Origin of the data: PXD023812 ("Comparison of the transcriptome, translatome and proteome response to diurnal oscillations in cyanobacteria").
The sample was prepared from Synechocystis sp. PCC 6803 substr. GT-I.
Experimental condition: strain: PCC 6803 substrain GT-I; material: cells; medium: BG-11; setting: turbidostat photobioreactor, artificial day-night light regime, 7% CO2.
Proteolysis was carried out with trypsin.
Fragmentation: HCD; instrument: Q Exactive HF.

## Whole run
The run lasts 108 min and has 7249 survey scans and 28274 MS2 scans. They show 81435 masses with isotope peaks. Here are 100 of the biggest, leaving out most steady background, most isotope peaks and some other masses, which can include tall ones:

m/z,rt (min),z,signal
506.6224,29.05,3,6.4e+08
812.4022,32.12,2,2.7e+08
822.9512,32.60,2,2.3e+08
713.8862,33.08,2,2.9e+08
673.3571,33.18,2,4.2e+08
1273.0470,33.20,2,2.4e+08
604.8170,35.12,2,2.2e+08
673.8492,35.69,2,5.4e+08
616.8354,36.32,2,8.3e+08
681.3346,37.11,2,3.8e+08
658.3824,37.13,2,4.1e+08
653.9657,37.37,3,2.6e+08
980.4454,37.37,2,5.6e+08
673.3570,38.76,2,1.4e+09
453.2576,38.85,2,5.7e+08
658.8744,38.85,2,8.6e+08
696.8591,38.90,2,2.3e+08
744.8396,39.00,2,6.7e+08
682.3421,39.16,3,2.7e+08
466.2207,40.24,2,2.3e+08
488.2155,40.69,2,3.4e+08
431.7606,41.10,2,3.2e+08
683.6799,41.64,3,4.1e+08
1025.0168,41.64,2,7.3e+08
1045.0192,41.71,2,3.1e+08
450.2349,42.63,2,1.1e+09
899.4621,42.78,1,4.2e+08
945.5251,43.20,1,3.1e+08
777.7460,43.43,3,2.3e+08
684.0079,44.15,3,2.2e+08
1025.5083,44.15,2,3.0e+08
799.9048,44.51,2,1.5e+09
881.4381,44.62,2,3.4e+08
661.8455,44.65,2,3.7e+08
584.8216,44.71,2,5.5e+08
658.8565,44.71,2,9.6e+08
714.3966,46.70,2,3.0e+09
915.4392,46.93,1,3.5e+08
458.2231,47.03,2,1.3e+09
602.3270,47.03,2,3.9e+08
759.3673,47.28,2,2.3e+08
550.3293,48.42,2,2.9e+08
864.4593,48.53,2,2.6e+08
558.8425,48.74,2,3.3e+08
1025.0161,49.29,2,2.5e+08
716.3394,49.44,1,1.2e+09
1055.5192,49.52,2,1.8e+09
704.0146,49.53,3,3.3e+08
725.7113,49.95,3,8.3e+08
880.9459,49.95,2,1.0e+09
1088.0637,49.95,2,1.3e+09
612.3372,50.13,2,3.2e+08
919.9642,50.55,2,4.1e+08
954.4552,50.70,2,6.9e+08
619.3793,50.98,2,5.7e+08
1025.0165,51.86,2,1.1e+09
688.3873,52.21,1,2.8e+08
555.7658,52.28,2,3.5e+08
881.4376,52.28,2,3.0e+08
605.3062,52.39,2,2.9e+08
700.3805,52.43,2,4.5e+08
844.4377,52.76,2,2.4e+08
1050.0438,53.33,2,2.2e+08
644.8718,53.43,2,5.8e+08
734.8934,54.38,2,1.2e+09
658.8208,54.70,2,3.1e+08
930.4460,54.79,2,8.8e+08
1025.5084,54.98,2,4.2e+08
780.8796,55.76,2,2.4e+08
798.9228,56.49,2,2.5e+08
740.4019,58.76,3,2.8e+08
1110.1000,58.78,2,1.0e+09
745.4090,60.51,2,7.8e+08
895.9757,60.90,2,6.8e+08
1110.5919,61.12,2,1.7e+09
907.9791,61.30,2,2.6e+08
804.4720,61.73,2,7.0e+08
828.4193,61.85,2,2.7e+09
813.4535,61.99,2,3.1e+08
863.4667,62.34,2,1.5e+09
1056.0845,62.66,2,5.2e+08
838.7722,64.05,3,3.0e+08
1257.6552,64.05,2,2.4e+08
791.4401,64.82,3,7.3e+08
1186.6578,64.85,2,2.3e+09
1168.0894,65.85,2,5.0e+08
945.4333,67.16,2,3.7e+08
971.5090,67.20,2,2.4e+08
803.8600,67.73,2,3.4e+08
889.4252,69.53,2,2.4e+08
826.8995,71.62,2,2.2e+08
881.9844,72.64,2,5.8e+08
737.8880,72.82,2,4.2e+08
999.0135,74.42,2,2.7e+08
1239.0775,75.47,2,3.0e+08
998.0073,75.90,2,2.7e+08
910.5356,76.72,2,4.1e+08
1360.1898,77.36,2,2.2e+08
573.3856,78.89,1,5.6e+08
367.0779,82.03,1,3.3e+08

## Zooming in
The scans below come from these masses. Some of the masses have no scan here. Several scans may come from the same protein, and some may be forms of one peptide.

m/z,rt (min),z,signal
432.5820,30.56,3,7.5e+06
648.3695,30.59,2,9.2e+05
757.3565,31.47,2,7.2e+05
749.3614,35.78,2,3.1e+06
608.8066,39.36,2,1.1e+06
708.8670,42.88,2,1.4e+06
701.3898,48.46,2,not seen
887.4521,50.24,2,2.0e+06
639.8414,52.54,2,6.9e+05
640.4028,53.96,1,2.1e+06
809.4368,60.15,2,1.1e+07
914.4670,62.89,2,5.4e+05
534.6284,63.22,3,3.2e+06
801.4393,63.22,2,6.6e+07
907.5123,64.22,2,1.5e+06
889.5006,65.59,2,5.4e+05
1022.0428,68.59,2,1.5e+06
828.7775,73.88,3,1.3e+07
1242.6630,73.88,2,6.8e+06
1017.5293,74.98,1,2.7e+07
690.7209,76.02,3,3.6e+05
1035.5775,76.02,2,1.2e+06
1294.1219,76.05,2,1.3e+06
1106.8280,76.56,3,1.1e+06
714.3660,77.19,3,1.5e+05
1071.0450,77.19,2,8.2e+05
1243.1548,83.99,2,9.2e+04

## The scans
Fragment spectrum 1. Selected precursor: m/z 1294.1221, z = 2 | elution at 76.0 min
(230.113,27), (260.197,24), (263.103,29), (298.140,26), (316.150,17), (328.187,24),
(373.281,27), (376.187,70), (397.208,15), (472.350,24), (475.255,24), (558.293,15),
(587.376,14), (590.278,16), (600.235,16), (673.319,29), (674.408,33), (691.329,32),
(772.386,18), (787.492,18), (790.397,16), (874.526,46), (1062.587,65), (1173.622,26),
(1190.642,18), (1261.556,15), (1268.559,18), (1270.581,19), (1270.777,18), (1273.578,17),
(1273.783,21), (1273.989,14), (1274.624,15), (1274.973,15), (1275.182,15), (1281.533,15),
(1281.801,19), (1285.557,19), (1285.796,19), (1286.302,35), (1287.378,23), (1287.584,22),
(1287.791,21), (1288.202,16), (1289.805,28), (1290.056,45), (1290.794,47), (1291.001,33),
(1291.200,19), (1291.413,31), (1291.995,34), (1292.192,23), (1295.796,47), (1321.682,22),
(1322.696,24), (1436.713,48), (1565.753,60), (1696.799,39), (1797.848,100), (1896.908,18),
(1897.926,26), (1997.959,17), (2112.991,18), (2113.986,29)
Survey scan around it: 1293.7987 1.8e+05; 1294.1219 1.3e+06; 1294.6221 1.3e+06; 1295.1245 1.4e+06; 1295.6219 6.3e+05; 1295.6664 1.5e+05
Assignment: FDIVDTVTMEDMQGMSLSDVLLK, probability 99%
What each peak is: y2 (260.197); y3 (373.281); y4 (472.350); y5 (587.376); y6 (674.408); y7 (787.492); y8 (874.526); y10 (1062.587); y11 (1190.642); y12 (1321.682); y13 (1436.713); y14 (1565.753); y15 (1696.799); y16 (1797.848); y17 (1896.908); y18 (1997.959); y19 (2112.991); b2 (263.103); b3 (376.187); b4 (475.255); b5 (590.278); b6 (691.329); b7 (790.397); y11-NH3 (1173.622); b6-H2O (673.319); b7-H2O (772.386); int(VDT-H2O) (298.140); int(VDT) (316.150); int(DIV) (328.187); y12 M+1 (1322.696); y17 M+1 (1897.926); y19 M+1 (2113.986)

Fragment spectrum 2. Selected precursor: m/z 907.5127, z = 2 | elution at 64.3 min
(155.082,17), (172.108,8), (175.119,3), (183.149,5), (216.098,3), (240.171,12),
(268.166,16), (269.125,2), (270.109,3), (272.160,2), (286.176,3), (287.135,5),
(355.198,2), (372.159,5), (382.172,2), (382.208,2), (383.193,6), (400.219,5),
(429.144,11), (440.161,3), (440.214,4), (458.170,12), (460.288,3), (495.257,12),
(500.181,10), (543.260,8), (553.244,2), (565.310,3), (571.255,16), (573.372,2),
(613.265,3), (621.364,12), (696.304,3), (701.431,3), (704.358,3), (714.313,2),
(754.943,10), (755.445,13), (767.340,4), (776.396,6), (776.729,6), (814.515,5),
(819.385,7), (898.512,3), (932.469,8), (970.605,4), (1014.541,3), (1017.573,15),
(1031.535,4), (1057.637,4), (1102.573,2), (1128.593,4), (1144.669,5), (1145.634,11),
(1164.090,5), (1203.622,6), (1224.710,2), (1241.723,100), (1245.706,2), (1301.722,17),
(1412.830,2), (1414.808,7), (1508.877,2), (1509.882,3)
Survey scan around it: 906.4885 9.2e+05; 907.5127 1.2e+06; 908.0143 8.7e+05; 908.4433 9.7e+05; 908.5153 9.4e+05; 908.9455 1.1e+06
Assignment: QSALLGVQPLLEGLGYR, probability 99%
What each peak is: y1 (175.119); y5 (565.310); y9 (1017.573); y10 (1145.634); y12 (1301.722); y13 (1414.808); b2 (216.098); b3 (287.135); b4 (400.219); y14-H2O (1509.882); y14-H2O++ (755.445); b3-H2O (269.125); b3-NH3 (270.109); b4-H2O (382.208); b4-NH3 (383.193); precursor-H2O++ (898.512); int(SAL) (272.160)

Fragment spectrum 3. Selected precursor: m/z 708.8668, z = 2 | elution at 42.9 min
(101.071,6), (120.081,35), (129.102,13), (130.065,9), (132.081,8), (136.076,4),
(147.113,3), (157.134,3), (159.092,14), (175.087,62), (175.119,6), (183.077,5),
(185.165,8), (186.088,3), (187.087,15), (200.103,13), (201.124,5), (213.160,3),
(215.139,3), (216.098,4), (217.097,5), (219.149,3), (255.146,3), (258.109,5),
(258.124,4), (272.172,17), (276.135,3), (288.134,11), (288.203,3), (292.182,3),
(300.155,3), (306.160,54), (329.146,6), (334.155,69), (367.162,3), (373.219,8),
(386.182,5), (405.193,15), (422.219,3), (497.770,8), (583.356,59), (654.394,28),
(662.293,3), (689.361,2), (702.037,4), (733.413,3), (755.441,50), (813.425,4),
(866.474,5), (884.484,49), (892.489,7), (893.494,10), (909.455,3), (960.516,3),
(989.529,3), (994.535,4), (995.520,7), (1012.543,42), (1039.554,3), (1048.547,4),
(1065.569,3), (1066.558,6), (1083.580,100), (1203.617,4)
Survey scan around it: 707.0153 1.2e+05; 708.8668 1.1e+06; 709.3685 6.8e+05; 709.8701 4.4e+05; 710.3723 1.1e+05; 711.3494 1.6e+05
Assignment: FWAQETAPLTPR, probability 99%
What each peak is: y1 (175.119); y2 (272.172); y3 (373.219); y5 (583.356); y6 (654.394); y7 (755.441); y8 (884.484); y9 (1012.543); y10 (1083.580); b2 (334.155); b3 (405.193); b5 (662.293); y2-NH3 (255.146); y8-H2O (866.474); y9-H2O (994.535); y9-NH3 (995.520); y9-H2O++ (497.770); y10-H2O (1065.569); y10-NH3 (1066.558); a2 (306.160); int(AQ) (200.103); int(LT) (215.139); int(QE) (258.109); int(WA) (258.124); int(AQE) (329.146); int(WAQ) (386.182); Imm-Q (101.071); Imm-F (120.081); Imm-W (159.092)

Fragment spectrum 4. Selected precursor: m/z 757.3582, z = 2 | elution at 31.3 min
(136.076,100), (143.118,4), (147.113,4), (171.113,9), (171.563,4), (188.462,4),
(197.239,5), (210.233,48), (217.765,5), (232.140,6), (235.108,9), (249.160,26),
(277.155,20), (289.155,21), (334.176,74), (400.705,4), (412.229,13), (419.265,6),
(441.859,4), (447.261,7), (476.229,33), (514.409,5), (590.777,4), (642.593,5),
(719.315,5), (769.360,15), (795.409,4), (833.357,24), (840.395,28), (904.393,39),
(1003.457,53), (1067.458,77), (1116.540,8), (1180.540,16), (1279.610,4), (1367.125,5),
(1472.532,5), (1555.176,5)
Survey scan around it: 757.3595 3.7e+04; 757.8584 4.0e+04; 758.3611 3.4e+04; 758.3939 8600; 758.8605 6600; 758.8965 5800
Assignment: VAYIYANNEPM(ox)GR, probability 99%
What each peak is: y2 (232.140); y4 (476.229); y6 (719.315); y7 (833.357); y8 (904.393); y9 (1067.458); y10 (1180.540); y10++ (590.777); b2 (171.113); b3 (334.176); b4 (447.261); b7 (795.409); y4-CH4SO (412.229); y7-CH4SO (769.360); y8-CH4SO (840.395); y9-CH4SO (1003.457); y10-CH4SO (1116.540); y11-CH4SO (1279.610); a2 (143.118); a4 (419.265); int(AY) (235.108); int(YI-CO) (249.160); int(YI) (277.155); Imm-Y (136.076)

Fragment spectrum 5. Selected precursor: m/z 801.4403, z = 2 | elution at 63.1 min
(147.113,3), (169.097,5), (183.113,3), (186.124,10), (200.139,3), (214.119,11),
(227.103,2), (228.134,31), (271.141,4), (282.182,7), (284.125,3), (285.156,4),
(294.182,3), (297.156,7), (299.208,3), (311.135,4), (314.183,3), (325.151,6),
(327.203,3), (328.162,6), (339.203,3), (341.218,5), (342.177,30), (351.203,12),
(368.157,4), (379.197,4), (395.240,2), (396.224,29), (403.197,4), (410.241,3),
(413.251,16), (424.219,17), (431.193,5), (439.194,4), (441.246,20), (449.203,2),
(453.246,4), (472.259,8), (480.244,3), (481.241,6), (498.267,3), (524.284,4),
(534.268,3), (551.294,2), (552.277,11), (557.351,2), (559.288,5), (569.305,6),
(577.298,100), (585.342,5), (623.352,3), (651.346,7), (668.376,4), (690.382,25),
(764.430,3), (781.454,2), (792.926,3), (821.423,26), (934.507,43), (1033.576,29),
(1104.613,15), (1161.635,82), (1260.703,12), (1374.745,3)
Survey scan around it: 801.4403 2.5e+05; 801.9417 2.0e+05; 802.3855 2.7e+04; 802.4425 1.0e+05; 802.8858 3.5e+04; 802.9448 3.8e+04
Assignment: GGLNVGAVLMLPEGFK, probability 99%
What each peak is: y1 (147.113); y2 (294.182); y3 (351.203); y4 (480.244); y5 (577.298); y6 (690.382); y7 (821.423); y8 (934.507); y9 (1033.576); y10 (1104.613); y11 (1161.635); y12 (1260.703); y13 (1374.745); b3 (228.134); b4 (342.177); b5 (441.246); b6 (498.267); b7 (569.305); b8 (668.376); b9 (781.454); y5-H2O (559.288); b4-NH3 (325.151); b5-NH3 (424.219); b6-NH3 (481.241); b7-H2O (551.294); b7-NH3 (552.277); b8-NH3 (651.346); b9-NH3 (764.430); a3 (200.139); a4 (314.183); a5 (413.251); precursor-NH3++ (792.926); int(NV-CO) (186.124); int(NV) (214.119); int(PE) (227.103); int(NVG) (271.141); int(PEG) (284.125); int(GLN) (285.156); int(LNV) (327.203); int(GAVL) (341.218); int(PEGF) (431.193)

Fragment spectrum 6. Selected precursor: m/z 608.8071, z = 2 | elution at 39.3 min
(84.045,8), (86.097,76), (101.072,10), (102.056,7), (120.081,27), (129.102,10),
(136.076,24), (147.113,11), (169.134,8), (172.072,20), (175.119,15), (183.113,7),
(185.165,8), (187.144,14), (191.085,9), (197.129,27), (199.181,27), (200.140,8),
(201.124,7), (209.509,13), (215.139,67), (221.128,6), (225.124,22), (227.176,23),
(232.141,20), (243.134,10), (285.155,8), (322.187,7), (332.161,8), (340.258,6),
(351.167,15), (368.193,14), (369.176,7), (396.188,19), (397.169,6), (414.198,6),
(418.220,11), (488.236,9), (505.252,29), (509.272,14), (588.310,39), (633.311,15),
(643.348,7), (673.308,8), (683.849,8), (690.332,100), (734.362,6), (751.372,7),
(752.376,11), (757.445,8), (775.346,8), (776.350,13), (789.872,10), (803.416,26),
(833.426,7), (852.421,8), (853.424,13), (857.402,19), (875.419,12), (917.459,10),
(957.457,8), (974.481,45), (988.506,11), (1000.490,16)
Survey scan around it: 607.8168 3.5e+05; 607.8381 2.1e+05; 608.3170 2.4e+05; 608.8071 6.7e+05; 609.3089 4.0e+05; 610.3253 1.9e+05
Assignment: ELGNLGQSWGR, probability 99%
What each peak is: y1 (175.119); y2 (232.141); y3 (418.220); y4 (505.252); y5 (633.311); y6 (690.332); y7 (803.416); y8 (917.459); y9 (974.481); b2 (243.134); b4 (414.198); y6-NH3 (673.308); y9-NH3 (957.457); b2-H2O (225.124); b4-H2O (396.188); b4-NH3 (397.169); b5-H2O (509.272); a1 (102.056); a2 (215.139); int(GN) (172.072); int(LGN) (285.155); Imm-E-H2O (84.045); Imm-L/I (86.097); Imm-Q (101.072)

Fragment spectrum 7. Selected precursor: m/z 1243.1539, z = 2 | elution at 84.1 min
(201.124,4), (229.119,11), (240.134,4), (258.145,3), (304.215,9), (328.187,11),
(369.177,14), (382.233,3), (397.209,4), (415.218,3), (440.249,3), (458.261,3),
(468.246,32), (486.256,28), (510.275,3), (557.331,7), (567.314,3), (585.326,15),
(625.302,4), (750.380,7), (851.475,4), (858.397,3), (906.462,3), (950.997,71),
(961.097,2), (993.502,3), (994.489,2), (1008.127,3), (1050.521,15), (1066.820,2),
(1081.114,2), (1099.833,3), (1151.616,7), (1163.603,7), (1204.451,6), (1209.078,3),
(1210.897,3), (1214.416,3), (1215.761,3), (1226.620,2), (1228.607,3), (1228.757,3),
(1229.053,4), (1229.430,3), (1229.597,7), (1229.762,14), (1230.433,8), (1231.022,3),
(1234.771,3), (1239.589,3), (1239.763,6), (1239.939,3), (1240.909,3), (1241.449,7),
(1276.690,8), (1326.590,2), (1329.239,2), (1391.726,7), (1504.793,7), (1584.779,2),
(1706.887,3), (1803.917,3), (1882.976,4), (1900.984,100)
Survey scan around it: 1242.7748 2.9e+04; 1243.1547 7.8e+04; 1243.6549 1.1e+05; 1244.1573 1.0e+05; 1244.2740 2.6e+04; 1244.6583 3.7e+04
Assignment: N(deam)LVSAVPPAMLDLLGSGVGFGGDAVK, probability 98%
What each peak is: y8 (750.380); y10 (906.462); y11 (993.502); y12 (1050.521); y13 (1163.603); y14 (1276.690); y15 (1391.726); y16 (1504.793); y18 (1706.887); y19 (1803.917); y20 (1900.984); y20++ (950.997); b2 (229.119); b3 (328.187); b4 (415.218); b5 (486.256); b6 (585.326); y20-H2O (1882.976); b4-H2O (397.209); b5-H2O (468.246); b6-H2O (567.314); a2 (201.124); a5 (458.261); a6 (557.331); int(VSA-H2O) (240.134); int(VSA) (258.145); int(PPAML) (510.275); int(PPAMLD) (625.302)

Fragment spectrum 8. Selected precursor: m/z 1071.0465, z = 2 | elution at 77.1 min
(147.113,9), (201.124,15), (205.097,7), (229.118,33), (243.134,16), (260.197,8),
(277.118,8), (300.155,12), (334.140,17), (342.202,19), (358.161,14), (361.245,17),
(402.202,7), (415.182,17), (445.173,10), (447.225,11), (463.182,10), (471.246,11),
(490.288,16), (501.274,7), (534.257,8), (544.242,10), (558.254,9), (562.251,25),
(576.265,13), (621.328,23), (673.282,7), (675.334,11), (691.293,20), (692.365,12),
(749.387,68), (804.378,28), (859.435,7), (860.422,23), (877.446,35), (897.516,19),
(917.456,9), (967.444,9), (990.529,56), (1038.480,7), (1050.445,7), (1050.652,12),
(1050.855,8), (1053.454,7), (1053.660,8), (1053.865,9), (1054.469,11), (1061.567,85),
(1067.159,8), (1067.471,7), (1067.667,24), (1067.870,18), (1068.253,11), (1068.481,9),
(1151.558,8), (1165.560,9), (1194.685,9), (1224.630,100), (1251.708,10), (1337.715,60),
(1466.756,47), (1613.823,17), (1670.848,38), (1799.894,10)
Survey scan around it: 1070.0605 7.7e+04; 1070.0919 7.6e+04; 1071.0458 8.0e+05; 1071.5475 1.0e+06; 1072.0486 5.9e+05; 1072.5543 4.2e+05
Assignment: IDIEGFELYALQGAMETLK, probability 99%
What each peak is: y1 (147.113); y2 (260.197); y3 (361.245); y4 (490.288); y5 (621.328); y6 (692.365); y7 (749.387); y8 (877.446); y9 (990.529); y10 (1061.567); y11 (1224.630); y12 (1337.715); y13 (1466.756); y14 (1613.823); y15 (1670.848); y16 (1799.894); b2 (229.118); b3 (342.202); b4 (471.246); b6 (675.334); b7 (804.378); b8 (917.456); b10 (1151.558); y8-H2O (859.435); y8-NH3 (860.422); a2 (201.124); int(GF) (205.097); int(IE) (243.134); int(FE) (277.118); int(IEG) (300.155); int(EGF) (334.140); int(DIE) (358.161); int(DIEG) (415.182); int(IEGF) (447.225); int(EGFE) (463.182)

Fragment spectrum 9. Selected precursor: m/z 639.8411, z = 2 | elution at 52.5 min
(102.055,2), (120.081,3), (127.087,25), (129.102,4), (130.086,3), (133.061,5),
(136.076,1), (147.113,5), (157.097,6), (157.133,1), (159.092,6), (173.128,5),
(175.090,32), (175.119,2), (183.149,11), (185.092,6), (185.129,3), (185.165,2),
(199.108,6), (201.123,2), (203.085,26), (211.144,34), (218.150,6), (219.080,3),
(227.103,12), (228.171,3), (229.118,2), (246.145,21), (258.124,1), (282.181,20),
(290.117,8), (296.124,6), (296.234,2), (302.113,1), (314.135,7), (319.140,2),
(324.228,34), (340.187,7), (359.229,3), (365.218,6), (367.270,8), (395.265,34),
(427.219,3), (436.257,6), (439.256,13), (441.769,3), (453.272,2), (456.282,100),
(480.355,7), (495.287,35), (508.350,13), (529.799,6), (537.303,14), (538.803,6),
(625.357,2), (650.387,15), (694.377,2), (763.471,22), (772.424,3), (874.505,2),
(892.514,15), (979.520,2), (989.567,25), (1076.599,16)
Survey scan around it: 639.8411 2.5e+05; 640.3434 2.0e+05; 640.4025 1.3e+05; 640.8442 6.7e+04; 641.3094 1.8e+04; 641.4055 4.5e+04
Assignment: AMSPELLTAFAK, probability 99%
What each peak is: y1 (147.113); y2 (218.150); y3 (365.218); y4 (436.257); y5 (537.303); y6 (650.387); y7 (763.471); y8 (892.514); y9 (989.567); y9++ (495.287); y10 (1076.599); y10++ (538.803); b2 (203.085); b3 (290.117); y1-H2O (129.102); y1-NH3 (130.086); y2-NH3 (201.123); y8-H2O (874.505); y10-H2O++ (529.799); a2 (175.090); int(SPE-H2O) (296.124); int(SPE) (314.135); int(PEL) (340.187); int(SPEL) (427.219); int(PELL) (453.272); int(PELLTA) (625.357); Imm-E (102.055); Imm-F (120.081)

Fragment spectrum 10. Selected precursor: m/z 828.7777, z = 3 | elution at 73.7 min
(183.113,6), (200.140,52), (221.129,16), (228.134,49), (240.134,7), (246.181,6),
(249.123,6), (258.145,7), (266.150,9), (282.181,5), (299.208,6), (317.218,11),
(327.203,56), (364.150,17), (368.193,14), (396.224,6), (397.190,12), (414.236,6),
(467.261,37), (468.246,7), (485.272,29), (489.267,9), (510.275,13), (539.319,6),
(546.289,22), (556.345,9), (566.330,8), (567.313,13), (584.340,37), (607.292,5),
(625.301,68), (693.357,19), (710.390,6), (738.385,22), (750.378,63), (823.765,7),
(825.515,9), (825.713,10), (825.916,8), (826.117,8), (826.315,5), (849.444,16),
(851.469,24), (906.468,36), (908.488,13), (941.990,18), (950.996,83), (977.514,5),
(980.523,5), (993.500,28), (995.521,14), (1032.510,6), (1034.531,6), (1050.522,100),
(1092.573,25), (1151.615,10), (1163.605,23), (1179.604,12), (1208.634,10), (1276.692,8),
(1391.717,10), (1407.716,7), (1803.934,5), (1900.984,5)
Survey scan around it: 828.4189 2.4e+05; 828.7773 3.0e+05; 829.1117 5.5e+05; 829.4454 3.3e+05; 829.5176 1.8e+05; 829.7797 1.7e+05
Against scan 7, the neutral mass is about 0.98 Da lighter. Shared peaks include scan 7's y11, y12, y13, y14, y15, y19, y20 and y20++. Shifted by that mass: that scan's b2 to 228.134, b3 to 327.203, b4 to 414.236, b5 to 485.272, b6 to 584.340.
Assignment: NLVSAVPPAMLDLLGSGVGFGGDAVK, probability 99%
What each peak is: y2 (246.181); y3 (317.218); y5 (489.267); y6 (546.289); y7 (693.357); y8 (750.378); y9 (849.444); y10 (906.468); y11 (993.500); y12 (1050.522); y13 (1163.605); y14 (1276.692); y15 (1391.717); y19 (1803.934); y20 (1900.984); y20++ (950.996); b2 (228.134); b3 (327.203); b4 (414.236); b5 (485.272); b6 (584.340); b10 (980.523); b12 (1208.634); y12-H2O (1032.510); y20-H2O++ (941.990); b4-H2O (396.224); b5-H2O (467.261); b5-NH3 (468.246); b6-H2O (566.330); b6-NH3 (567.313); a2 (200.140); a3 (299.208); a6 (556.345); int(VSA-H2O) (240.134); int(VSA) (258.145); int(PPA) (266.150); int(PPAM) (397.190); int(PPAML) (510.275); int(PPAMLD) (625.301)

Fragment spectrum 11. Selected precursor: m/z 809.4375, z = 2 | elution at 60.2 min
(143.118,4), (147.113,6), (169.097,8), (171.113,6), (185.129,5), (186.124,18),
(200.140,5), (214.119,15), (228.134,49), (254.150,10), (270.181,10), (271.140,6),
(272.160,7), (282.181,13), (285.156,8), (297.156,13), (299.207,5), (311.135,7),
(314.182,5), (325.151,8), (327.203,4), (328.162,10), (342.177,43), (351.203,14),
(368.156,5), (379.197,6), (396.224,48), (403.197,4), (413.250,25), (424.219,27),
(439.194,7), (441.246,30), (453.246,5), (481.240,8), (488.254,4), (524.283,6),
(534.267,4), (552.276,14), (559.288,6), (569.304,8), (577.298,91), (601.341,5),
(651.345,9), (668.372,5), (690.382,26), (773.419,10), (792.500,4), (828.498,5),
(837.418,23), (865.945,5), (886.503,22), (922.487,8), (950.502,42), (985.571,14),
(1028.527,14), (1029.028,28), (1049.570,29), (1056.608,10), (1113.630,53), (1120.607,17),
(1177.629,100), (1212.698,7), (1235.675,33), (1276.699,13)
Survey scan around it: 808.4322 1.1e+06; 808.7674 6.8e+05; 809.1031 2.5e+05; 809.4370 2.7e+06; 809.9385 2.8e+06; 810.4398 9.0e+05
Relative to scan 5, the neutral mass is about 15.99 Da heavier. Shared peaks include scan 5's b4, b5, b7, b8, y1, y3, y5 and y6. Moved by the same mass: that scan's y7 to 837.418, y8 to 950.502, y9 to 1049.570, y10 to 1120.607, y11 to 1177.629.
Assignment: GGLNVGAVLM(ox)LPEGFK, probability 99%
What each peak is: y1 (147.113); y3 (351.203); y5 (577.298); y6 (690.382); y7 (837.418); y8 (950.502); y9 (1049.570); y10 (1120.607); y11 (1177.629); y12 (1276.699); b3 (228.134); b4 (342.177); b5 (441.246); b7 (569.304); b8 (668.372); y5-H2O (559.288); y7-CH4SO (773.419); y8-CH4SO (886.503); y9-CH4SO (985.571); y10-CH4SO (1056.608); y11-CH4SO (1113.630); y12-CH4SO (1212.698); b4-NH3 (325.151); b5-NH3 (424.219); b6-NH3 (481.240); b7-NH3 (552.276); b8-NH3 (651.345); a3 (200.140); a4 (314.182); a5 (413.250); int(GL-CO) (143.118); int(GL) (171.113); int(NV-CO) (186.124); int(NV) (214.119); int(NVG) (271.140); int(GLN) (285.156); int(LNV) (327.203)

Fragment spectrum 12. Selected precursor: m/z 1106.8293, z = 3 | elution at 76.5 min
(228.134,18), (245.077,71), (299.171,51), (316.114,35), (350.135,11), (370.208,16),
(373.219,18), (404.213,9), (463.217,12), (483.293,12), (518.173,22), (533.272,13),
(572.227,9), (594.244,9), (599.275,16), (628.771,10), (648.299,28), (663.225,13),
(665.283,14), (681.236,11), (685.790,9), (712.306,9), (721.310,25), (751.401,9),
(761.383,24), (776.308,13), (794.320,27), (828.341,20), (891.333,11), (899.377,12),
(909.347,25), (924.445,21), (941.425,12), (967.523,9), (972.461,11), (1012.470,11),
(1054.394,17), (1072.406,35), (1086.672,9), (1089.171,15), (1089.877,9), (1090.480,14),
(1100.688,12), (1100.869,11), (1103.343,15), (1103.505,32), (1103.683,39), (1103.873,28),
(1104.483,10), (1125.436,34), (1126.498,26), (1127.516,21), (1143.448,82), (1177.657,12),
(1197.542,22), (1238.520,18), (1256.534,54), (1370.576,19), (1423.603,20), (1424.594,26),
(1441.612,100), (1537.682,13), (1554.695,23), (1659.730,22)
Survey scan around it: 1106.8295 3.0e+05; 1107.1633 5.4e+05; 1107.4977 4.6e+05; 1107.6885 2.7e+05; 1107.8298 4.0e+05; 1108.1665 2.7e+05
Assignment: not identified

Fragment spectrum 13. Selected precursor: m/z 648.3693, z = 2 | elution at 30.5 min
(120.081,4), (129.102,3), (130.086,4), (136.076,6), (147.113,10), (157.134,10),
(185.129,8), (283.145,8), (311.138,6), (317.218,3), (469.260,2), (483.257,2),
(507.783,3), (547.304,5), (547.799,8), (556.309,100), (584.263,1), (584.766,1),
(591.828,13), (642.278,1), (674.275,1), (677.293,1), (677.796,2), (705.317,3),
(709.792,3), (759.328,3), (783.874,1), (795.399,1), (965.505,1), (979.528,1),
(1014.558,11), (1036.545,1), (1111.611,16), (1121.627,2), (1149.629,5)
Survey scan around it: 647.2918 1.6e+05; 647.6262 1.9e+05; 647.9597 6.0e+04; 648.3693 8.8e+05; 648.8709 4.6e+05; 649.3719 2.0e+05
Assignment: IAPPDRLSEGLK, probability 99%
What each peak is: y1 (147.113); y3 (317.218); y9 (1014.558); y9++ (507.783); y10 (1111.611); y10++ (556.309); y11++ (591.828); b2 (185.129); b9 (979.528); b10 (1036.545); b11 (1149.629); y1-H2O (129.102); y1-NH3 (130.086); y10-H2O++ (547.304); y10-NH3++ (547.799); a2 (157.134); a11 (1121.627)

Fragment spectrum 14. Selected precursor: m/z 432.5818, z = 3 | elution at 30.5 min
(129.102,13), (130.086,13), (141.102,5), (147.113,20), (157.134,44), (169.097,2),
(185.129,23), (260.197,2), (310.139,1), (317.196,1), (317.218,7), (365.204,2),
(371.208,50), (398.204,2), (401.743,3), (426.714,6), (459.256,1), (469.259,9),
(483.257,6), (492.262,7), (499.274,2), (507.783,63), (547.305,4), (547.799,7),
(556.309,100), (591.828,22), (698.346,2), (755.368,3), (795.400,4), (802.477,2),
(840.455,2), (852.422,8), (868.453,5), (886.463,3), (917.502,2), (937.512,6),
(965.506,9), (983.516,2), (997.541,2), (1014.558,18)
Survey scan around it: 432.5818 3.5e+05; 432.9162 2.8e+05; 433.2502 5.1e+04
The same neutral mass as scan 13, at another charge and at about the same time. The peaks in common include that scan's b2, y1, y3, y9, y9++, y10++ and y11++.
Assignment: IAPPDRLSEGLK, probability 99%
What each peak is: y1 (147.113); y2 (260.197); y3 (317.218); y7 (802.477); y7++ (401.743); y8 (917.502); y8++ (459.256); y9 (1014.558); y9++ (507.783); y10++ (556.309); y10+++ (371.208); y11++ (591.828); b2 (185.129); y1-H2O (129.102); y1-NH3 (130.086); y9-NH3++ (499.274); y10-H2O++ (547.305); y10-NH3++ (547.799); a2 (157.134); int(AP-CO) (141.102); int(AP) (169.097); int(PPD) (310.139); int(PDRLSE) (698.346)

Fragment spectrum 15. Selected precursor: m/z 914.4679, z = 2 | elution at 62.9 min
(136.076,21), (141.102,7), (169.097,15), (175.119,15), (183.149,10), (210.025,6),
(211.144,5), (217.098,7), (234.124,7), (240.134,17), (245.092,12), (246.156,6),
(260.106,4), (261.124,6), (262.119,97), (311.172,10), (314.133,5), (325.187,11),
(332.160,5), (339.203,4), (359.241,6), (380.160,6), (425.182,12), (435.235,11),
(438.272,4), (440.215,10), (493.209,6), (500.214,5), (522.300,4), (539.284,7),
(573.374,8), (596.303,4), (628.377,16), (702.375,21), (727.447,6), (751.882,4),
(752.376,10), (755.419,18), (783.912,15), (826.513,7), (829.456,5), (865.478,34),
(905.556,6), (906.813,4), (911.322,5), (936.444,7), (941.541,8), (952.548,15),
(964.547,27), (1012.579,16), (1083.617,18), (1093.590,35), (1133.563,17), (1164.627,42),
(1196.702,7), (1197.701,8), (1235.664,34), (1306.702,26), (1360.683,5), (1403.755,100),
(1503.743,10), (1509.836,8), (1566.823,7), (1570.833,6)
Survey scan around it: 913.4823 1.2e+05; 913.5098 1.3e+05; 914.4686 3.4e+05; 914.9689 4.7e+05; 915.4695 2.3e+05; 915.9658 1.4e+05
Assignment: FNYPAAAEVYETLLAR, probability 99%
What each peak is: y1 (175.119); y2 (246.156); y3 (359.241); y5 (573.374); y7 (865.478); y8 (964.547); y9 (1093.590); y10 (1164.627); y11 (1235.664); y12 (1306.702); y13 (1403.755); y13++ (702.375); y14 (1566.823); y14++ (783.912); b2 (262.119); b3 (425.182); b2-NH3 (245.092); a2 (234.124); int(PA-CO) (141.102); int(PA) (169.097); int(PAA) (240.134); int(YP) (261.124); int(PAAA) (311.172); int(YPA) (332.160); int(PAAAE) (440.215); int(PAAAEV) (539.284); Imm-Y (136.076)

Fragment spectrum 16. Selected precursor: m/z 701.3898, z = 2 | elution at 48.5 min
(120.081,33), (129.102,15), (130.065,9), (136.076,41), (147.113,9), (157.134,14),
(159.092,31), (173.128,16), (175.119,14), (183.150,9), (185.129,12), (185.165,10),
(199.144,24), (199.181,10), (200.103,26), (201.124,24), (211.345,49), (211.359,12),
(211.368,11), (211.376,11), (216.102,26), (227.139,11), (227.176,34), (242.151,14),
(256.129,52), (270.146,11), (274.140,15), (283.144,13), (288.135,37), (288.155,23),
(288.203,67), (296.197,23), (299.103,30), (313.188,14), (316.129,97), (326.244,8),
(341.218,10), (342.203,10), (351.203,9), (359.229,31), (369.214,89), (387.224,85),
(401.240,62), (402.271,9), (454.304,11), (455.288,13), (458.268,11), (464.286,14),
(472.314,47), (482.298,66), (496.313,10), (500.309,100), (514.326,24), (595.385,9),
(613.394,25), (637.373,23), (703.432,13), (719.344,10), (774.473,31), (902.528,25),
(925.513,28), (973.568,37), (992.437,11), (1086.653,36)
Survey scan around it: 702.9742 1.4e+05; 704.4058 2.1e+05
Assignment: WEIAQASTIALAK, probability 99%
What each peak is: y1 (147.113); y4 (402.271); y7 (703.432); y8 (774.473); y9 (902.528); y10 (973.568); y11 (1086.653); b2 (316.129); y1-H2O (129.102); y2-NH3 (201.124); a2 (288.135); int(IAQ) (313.188); Imm-W (159.092)

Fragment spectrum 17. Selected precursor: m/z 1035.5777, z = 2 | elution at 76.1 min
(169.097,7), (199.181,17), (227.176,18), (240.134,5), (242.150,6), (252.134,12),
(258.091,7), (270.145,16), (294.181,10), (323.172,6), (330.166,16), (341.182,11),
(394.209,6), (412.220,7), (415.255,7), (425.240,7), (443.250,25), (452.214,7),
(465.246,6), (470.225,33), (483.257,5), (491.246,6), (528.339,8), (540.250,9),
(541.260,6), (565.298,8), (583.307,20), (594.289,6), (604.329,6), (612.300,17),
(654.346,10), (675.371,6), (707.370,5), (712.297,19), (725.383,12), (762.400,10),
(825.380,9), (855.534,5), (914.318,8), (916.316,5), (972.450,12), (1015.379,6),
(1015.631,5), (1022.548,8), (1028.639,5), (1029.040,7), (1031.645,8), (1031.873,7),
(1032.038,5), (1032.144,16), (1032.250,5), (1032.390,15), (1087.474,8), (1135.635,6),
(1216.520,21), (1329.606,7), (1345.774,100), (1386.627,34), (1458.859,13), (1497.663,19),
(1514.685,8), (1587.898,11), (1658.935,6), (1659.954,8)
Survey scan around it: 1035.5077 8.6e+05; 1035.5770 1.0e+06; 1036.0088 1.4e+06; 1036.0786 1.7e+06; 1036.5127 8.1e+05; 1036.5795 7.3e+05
Assignment: AAPATAEIPIIFLSALTDQK, probability 98%
What each peak is: y4 (491.246); y5 (604.329); y6 (675.371); y7 (762.400); y9 (1022.548); y10 (1135.635); y12 (1345.774); y13 (1458.859); y14 (1587.898); y15 (1658.935); b3 (240.134); b5 (412.220); b6 (483.257); b7 (612.300); b8 (725.383); b5-H2O (394.209); b6-H2O (465.246); b7-H2O (594.289); b8-H2O (707.370); int(PAT-H2O) (252.134); int(PAT) (270.145); int(LTD) (330.166); int(APAT) (341.182); int(PATAE) (470.225); int(PATAEI) (583.307)
Apparently also in the isolation window: ILTDIQGIEDFLGDMDFK [z=2] - b2 (227.176); y2 (294.181); b4 (443.250); y4 (540.250); y6 (712.297); y7 (825.380); y8 (972.450); y9 (1087.474); y10 (1216.520); y11 (1329.606); y12 (1386.627); y13 (1514.685)

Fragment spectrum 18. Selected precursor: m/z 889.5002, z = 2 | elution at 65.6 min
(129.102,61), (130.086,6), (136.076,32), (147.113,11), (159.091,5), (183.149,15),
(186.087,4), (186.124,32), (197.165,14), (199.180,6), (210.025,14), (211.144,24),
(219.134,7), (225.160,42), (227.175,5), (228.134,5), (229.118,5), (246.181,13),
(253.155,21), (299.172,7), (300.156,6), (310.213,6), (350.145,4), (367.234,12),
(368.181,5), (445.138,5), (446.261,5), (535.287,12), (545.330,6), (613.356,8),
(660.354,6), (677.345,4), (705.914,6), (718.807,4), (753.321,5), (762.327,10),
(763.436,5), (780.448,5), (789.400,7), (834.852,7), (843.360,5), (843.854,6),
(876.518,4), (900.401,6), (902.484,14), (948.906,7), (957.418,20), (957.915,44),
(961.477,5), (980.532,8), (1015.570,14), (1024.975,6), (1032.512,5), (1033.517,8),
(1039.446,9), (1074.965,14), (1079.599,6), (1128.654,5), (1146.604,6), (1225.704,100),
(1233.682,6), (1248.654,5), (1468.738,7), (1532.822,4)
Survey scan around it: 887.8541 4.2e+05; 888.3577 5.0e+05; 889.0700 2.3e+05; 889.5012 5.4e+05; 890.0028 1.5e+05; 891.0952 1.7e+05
Assignment: no reliable match

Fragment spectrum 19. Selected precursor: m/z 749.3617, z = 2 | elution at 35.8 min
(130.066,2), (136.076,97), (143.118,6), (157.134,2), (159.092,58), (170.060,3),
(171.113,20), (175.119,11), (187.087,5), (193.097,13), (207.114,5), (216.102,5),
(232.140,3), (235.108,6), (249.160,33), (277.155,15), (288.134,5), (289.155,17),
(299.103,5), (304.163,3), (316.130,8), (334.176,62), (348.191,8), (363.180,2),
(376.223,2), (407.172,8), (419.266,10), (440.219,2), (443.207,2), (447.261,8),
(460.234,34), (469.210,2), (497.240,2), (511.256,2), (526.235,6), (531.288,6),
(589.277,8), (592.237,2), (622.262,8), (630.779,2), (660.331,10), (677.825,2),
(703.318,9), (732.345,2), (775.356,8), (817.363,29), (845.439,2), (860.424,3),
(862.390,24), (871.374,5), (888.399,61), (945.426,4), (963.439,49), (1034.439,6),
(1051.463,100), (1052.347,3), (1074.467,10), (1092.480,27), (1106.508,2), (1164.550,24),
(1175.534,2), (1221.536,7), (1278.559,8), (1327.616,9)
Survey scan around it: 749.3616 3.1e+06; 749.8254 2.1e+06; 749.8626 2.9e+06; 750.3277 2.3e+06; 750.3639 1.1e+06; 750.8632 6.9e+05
Compared with scan 4, this peptide measures about 15.99 Da lighter. Shared peaks include scan 4's b2, b3, b4 and y2. Moved by the same mass: that scan's y4 to 460.234, y6 to 703.318, y7 to 817.363, y8 to 888.399, y9 to 1051.463.
Assignment: VAYIYANNEPMGR, probability 99%
What each peak is: y1 (175.119); y2 (232.140); y3 (363.180); y4 (460.234); y5 (589.277); y6 (703.318); y7 (817.363); y8 (888.399); y9 (1051.463); y9++ (526.235); y10 (1164.550); y11 (1327.616); b2 (171.113); b3 (334.176); b4 (447.261); y4-NH3 (443.207); y8-NH3 (871.374); y9-NH3 (1034.439); a2 (143.118); a4 (419.266); int(AY-CO) (207.114); int(AY) (235.108); int(YI-CO) (249.160); int(YI) (277.155); int(AYI) (348.191); int(YIY) (440.219); int(AYIY) (511.256); Imm-Y (136.076)
Apparently also in the isolation window: GYWETSDENLER [z=2] - y2 (304.163); b3 (407.172); y4 (531.288); y5 (660.331); y6 (775.356); y7 (862.390); y8 (963.439); y9 (1092.480); y10 (1278.559)

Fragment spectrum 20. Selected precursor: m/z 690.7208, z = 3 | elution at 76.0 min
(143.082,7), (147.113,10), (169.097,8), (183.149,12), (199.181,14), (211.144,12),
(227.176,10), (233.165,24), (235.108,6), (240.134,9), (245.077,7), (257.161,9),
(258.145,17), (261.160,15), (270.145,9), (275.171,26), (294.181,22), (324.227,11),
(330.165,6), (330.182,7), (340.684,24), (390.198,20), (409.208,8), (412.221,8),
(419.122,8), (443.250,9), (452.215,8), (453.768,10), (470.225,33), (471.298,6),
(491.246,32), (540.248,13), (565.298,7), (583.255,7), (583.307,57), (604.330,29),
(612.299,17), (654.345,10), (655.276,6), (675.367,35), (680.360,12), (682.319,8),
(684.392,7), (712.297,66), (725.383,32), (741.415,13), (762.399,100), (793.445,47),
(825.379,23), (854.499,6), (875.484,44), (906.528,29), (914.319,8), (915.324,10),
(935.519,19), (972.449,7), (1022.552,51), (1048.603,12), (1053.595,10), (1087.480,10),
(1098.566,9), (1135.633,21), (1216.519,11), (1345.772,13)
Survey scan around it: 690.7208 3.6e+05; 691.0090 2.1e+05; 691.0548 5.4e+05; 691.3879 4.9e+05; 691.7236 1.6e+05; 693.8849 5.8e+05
Same neutral mass as scan 17, in a different charge state and at about the same time. Shared peaks include scan 17's b8, y4, y5, y6, y7, y9, y10 and y12.
Assignment: AAPATAEIPIIFLSALTDQK, probability 99%
What each peak is: y1 (147.113); y2 (275.171); y3 (390.198); y4 (491.246); y5 (604.330); y6 (675.367); y7 (762.399); y8 (875.484); y9 (1022.552); y10 (1135.633); y12 (1345.772); b2 (143.082); b3 (240.134); b5 (412.221); b7 (612.299); b8 (725.383); b10 (935.519); b11 (1048.603); y2-H2O (257.161); y2-NH3 (258.145); int(AP) (169.097); int(IP-CO) (183.149); int(IP) (211.144); int(IF-CO) (233.165); int(IF) (261.160); int(PAT) (270.145); int(IPI) (324.227); int(LTD) (330.165); int(PATAE) (470.225); int(PIIF) (471.298); int(PATAEI) (583.307)
Apparently also in the isolation window: ILTDIQGIEDFLGDMDFK [z=3] - b2 (227.176); y2 (294.181); y3 (409.208); b4 (443.250); y4 (540.248); y5 (655.276); b6 (684.392); y6 (712.297); b7 (741.415); y7 (825.379); b8 (854.499); y8 (972.449); y9 (1087.480); b10 (1098.566); y10 (1216.519)

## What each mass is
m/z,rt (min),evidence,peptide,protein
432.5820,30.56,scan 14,IAPPDRLSEGLK,petA
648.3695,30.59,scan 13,IAPPDRLSEGLK,petA
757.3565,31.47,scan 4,VAYIYANNEPM(ox)GR,Slr0645 protein (Q55727)
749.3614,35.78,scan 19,VAYIYANNEPMGR,Slr0645 protein (Q55727)
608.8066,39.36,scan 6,ELGNLGQSWGR,Slr1818 protein (P73706)
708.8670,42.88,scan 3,FWAQETAPLTPR,petA
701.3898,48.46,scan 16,WEIAQASTIALAK,Slr0645 protein (Q55727)
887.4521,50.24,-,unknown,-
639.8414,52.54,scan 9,AMSPELLTAFAK,Slr1196 protein (P73344)
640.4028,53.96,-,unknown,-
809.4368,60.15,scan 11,GGLNVGAVLM(ox)LPEGFK,petA
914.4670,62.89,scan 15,FNYPAAAEVYETLLAR,Slr1196 protein (P73344)
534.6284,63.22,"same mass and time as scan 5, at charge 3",GGLNVGAVLMLPEGFK,petA
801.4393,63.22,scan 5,GGLNVGAVLMLPEGFK,petA
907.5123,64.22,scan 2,QSALLGVQPLLEGLGYR,Sll1456 protein (P73445)
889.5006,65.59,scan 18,unknown,-
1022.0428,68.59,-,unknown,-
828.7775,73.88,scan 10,NLVSAVPPAMLDLLGSGVGFGGDAVK,gst1
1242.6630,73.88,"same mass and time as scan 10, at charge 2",NLVSAVPPAMLDLLGSGVGFGGDAVK,gst1
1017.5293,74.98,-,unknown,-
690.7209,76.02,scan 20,AAPATAEIPIIFLSALTDQK,Regulatory components of sensory transduction system (P72843)
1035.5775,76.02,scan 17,AAPATAEIPIIFLSALTDQK,Regulatory components of sensory transduction system (P72843)
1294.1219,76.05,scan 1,FDIVDTVTMEDMQGMSLSDVLLK,Slr0645 protein (Q55727)
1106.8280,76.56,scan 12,unknown,-
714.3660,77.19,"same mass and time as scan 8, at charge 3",IDIEGFELYALQGAMETLK,Sll1456 protein (P73445)
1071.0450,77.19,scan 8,IDIEGFELYALQGAMETLK,Sll1456 protein (P73445)
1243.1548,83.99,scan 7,N(deam)LVSAVPPAMLDLLGSGVGFGGDAVK,gst1

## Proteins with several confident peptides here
- Scans 1, 4, 16 and 19: 3 peptides of Slr0645 protein (slr0645, Q55727). These scans cover residues 34-46, 76-88 and 180-202 of its 206 residues.
- Scans 2 and 8: 2 peptides of Sll1456 protein (sll1456, P73445). These scans cover residues 237-255 and 273-289 of its 302 residues.
- Scans 3, 5, 11, 13 and 14: 3 peptides of Cytochrome f (petA, P26287). These scans cover residues 47-58 and 112-139 of its 328 residues.
- Scans 9 and 15: 2 peptides of Slr1196 protein (slr1196, P73344). These scans cover residues 171-182 and 228-243 of its 429 residues.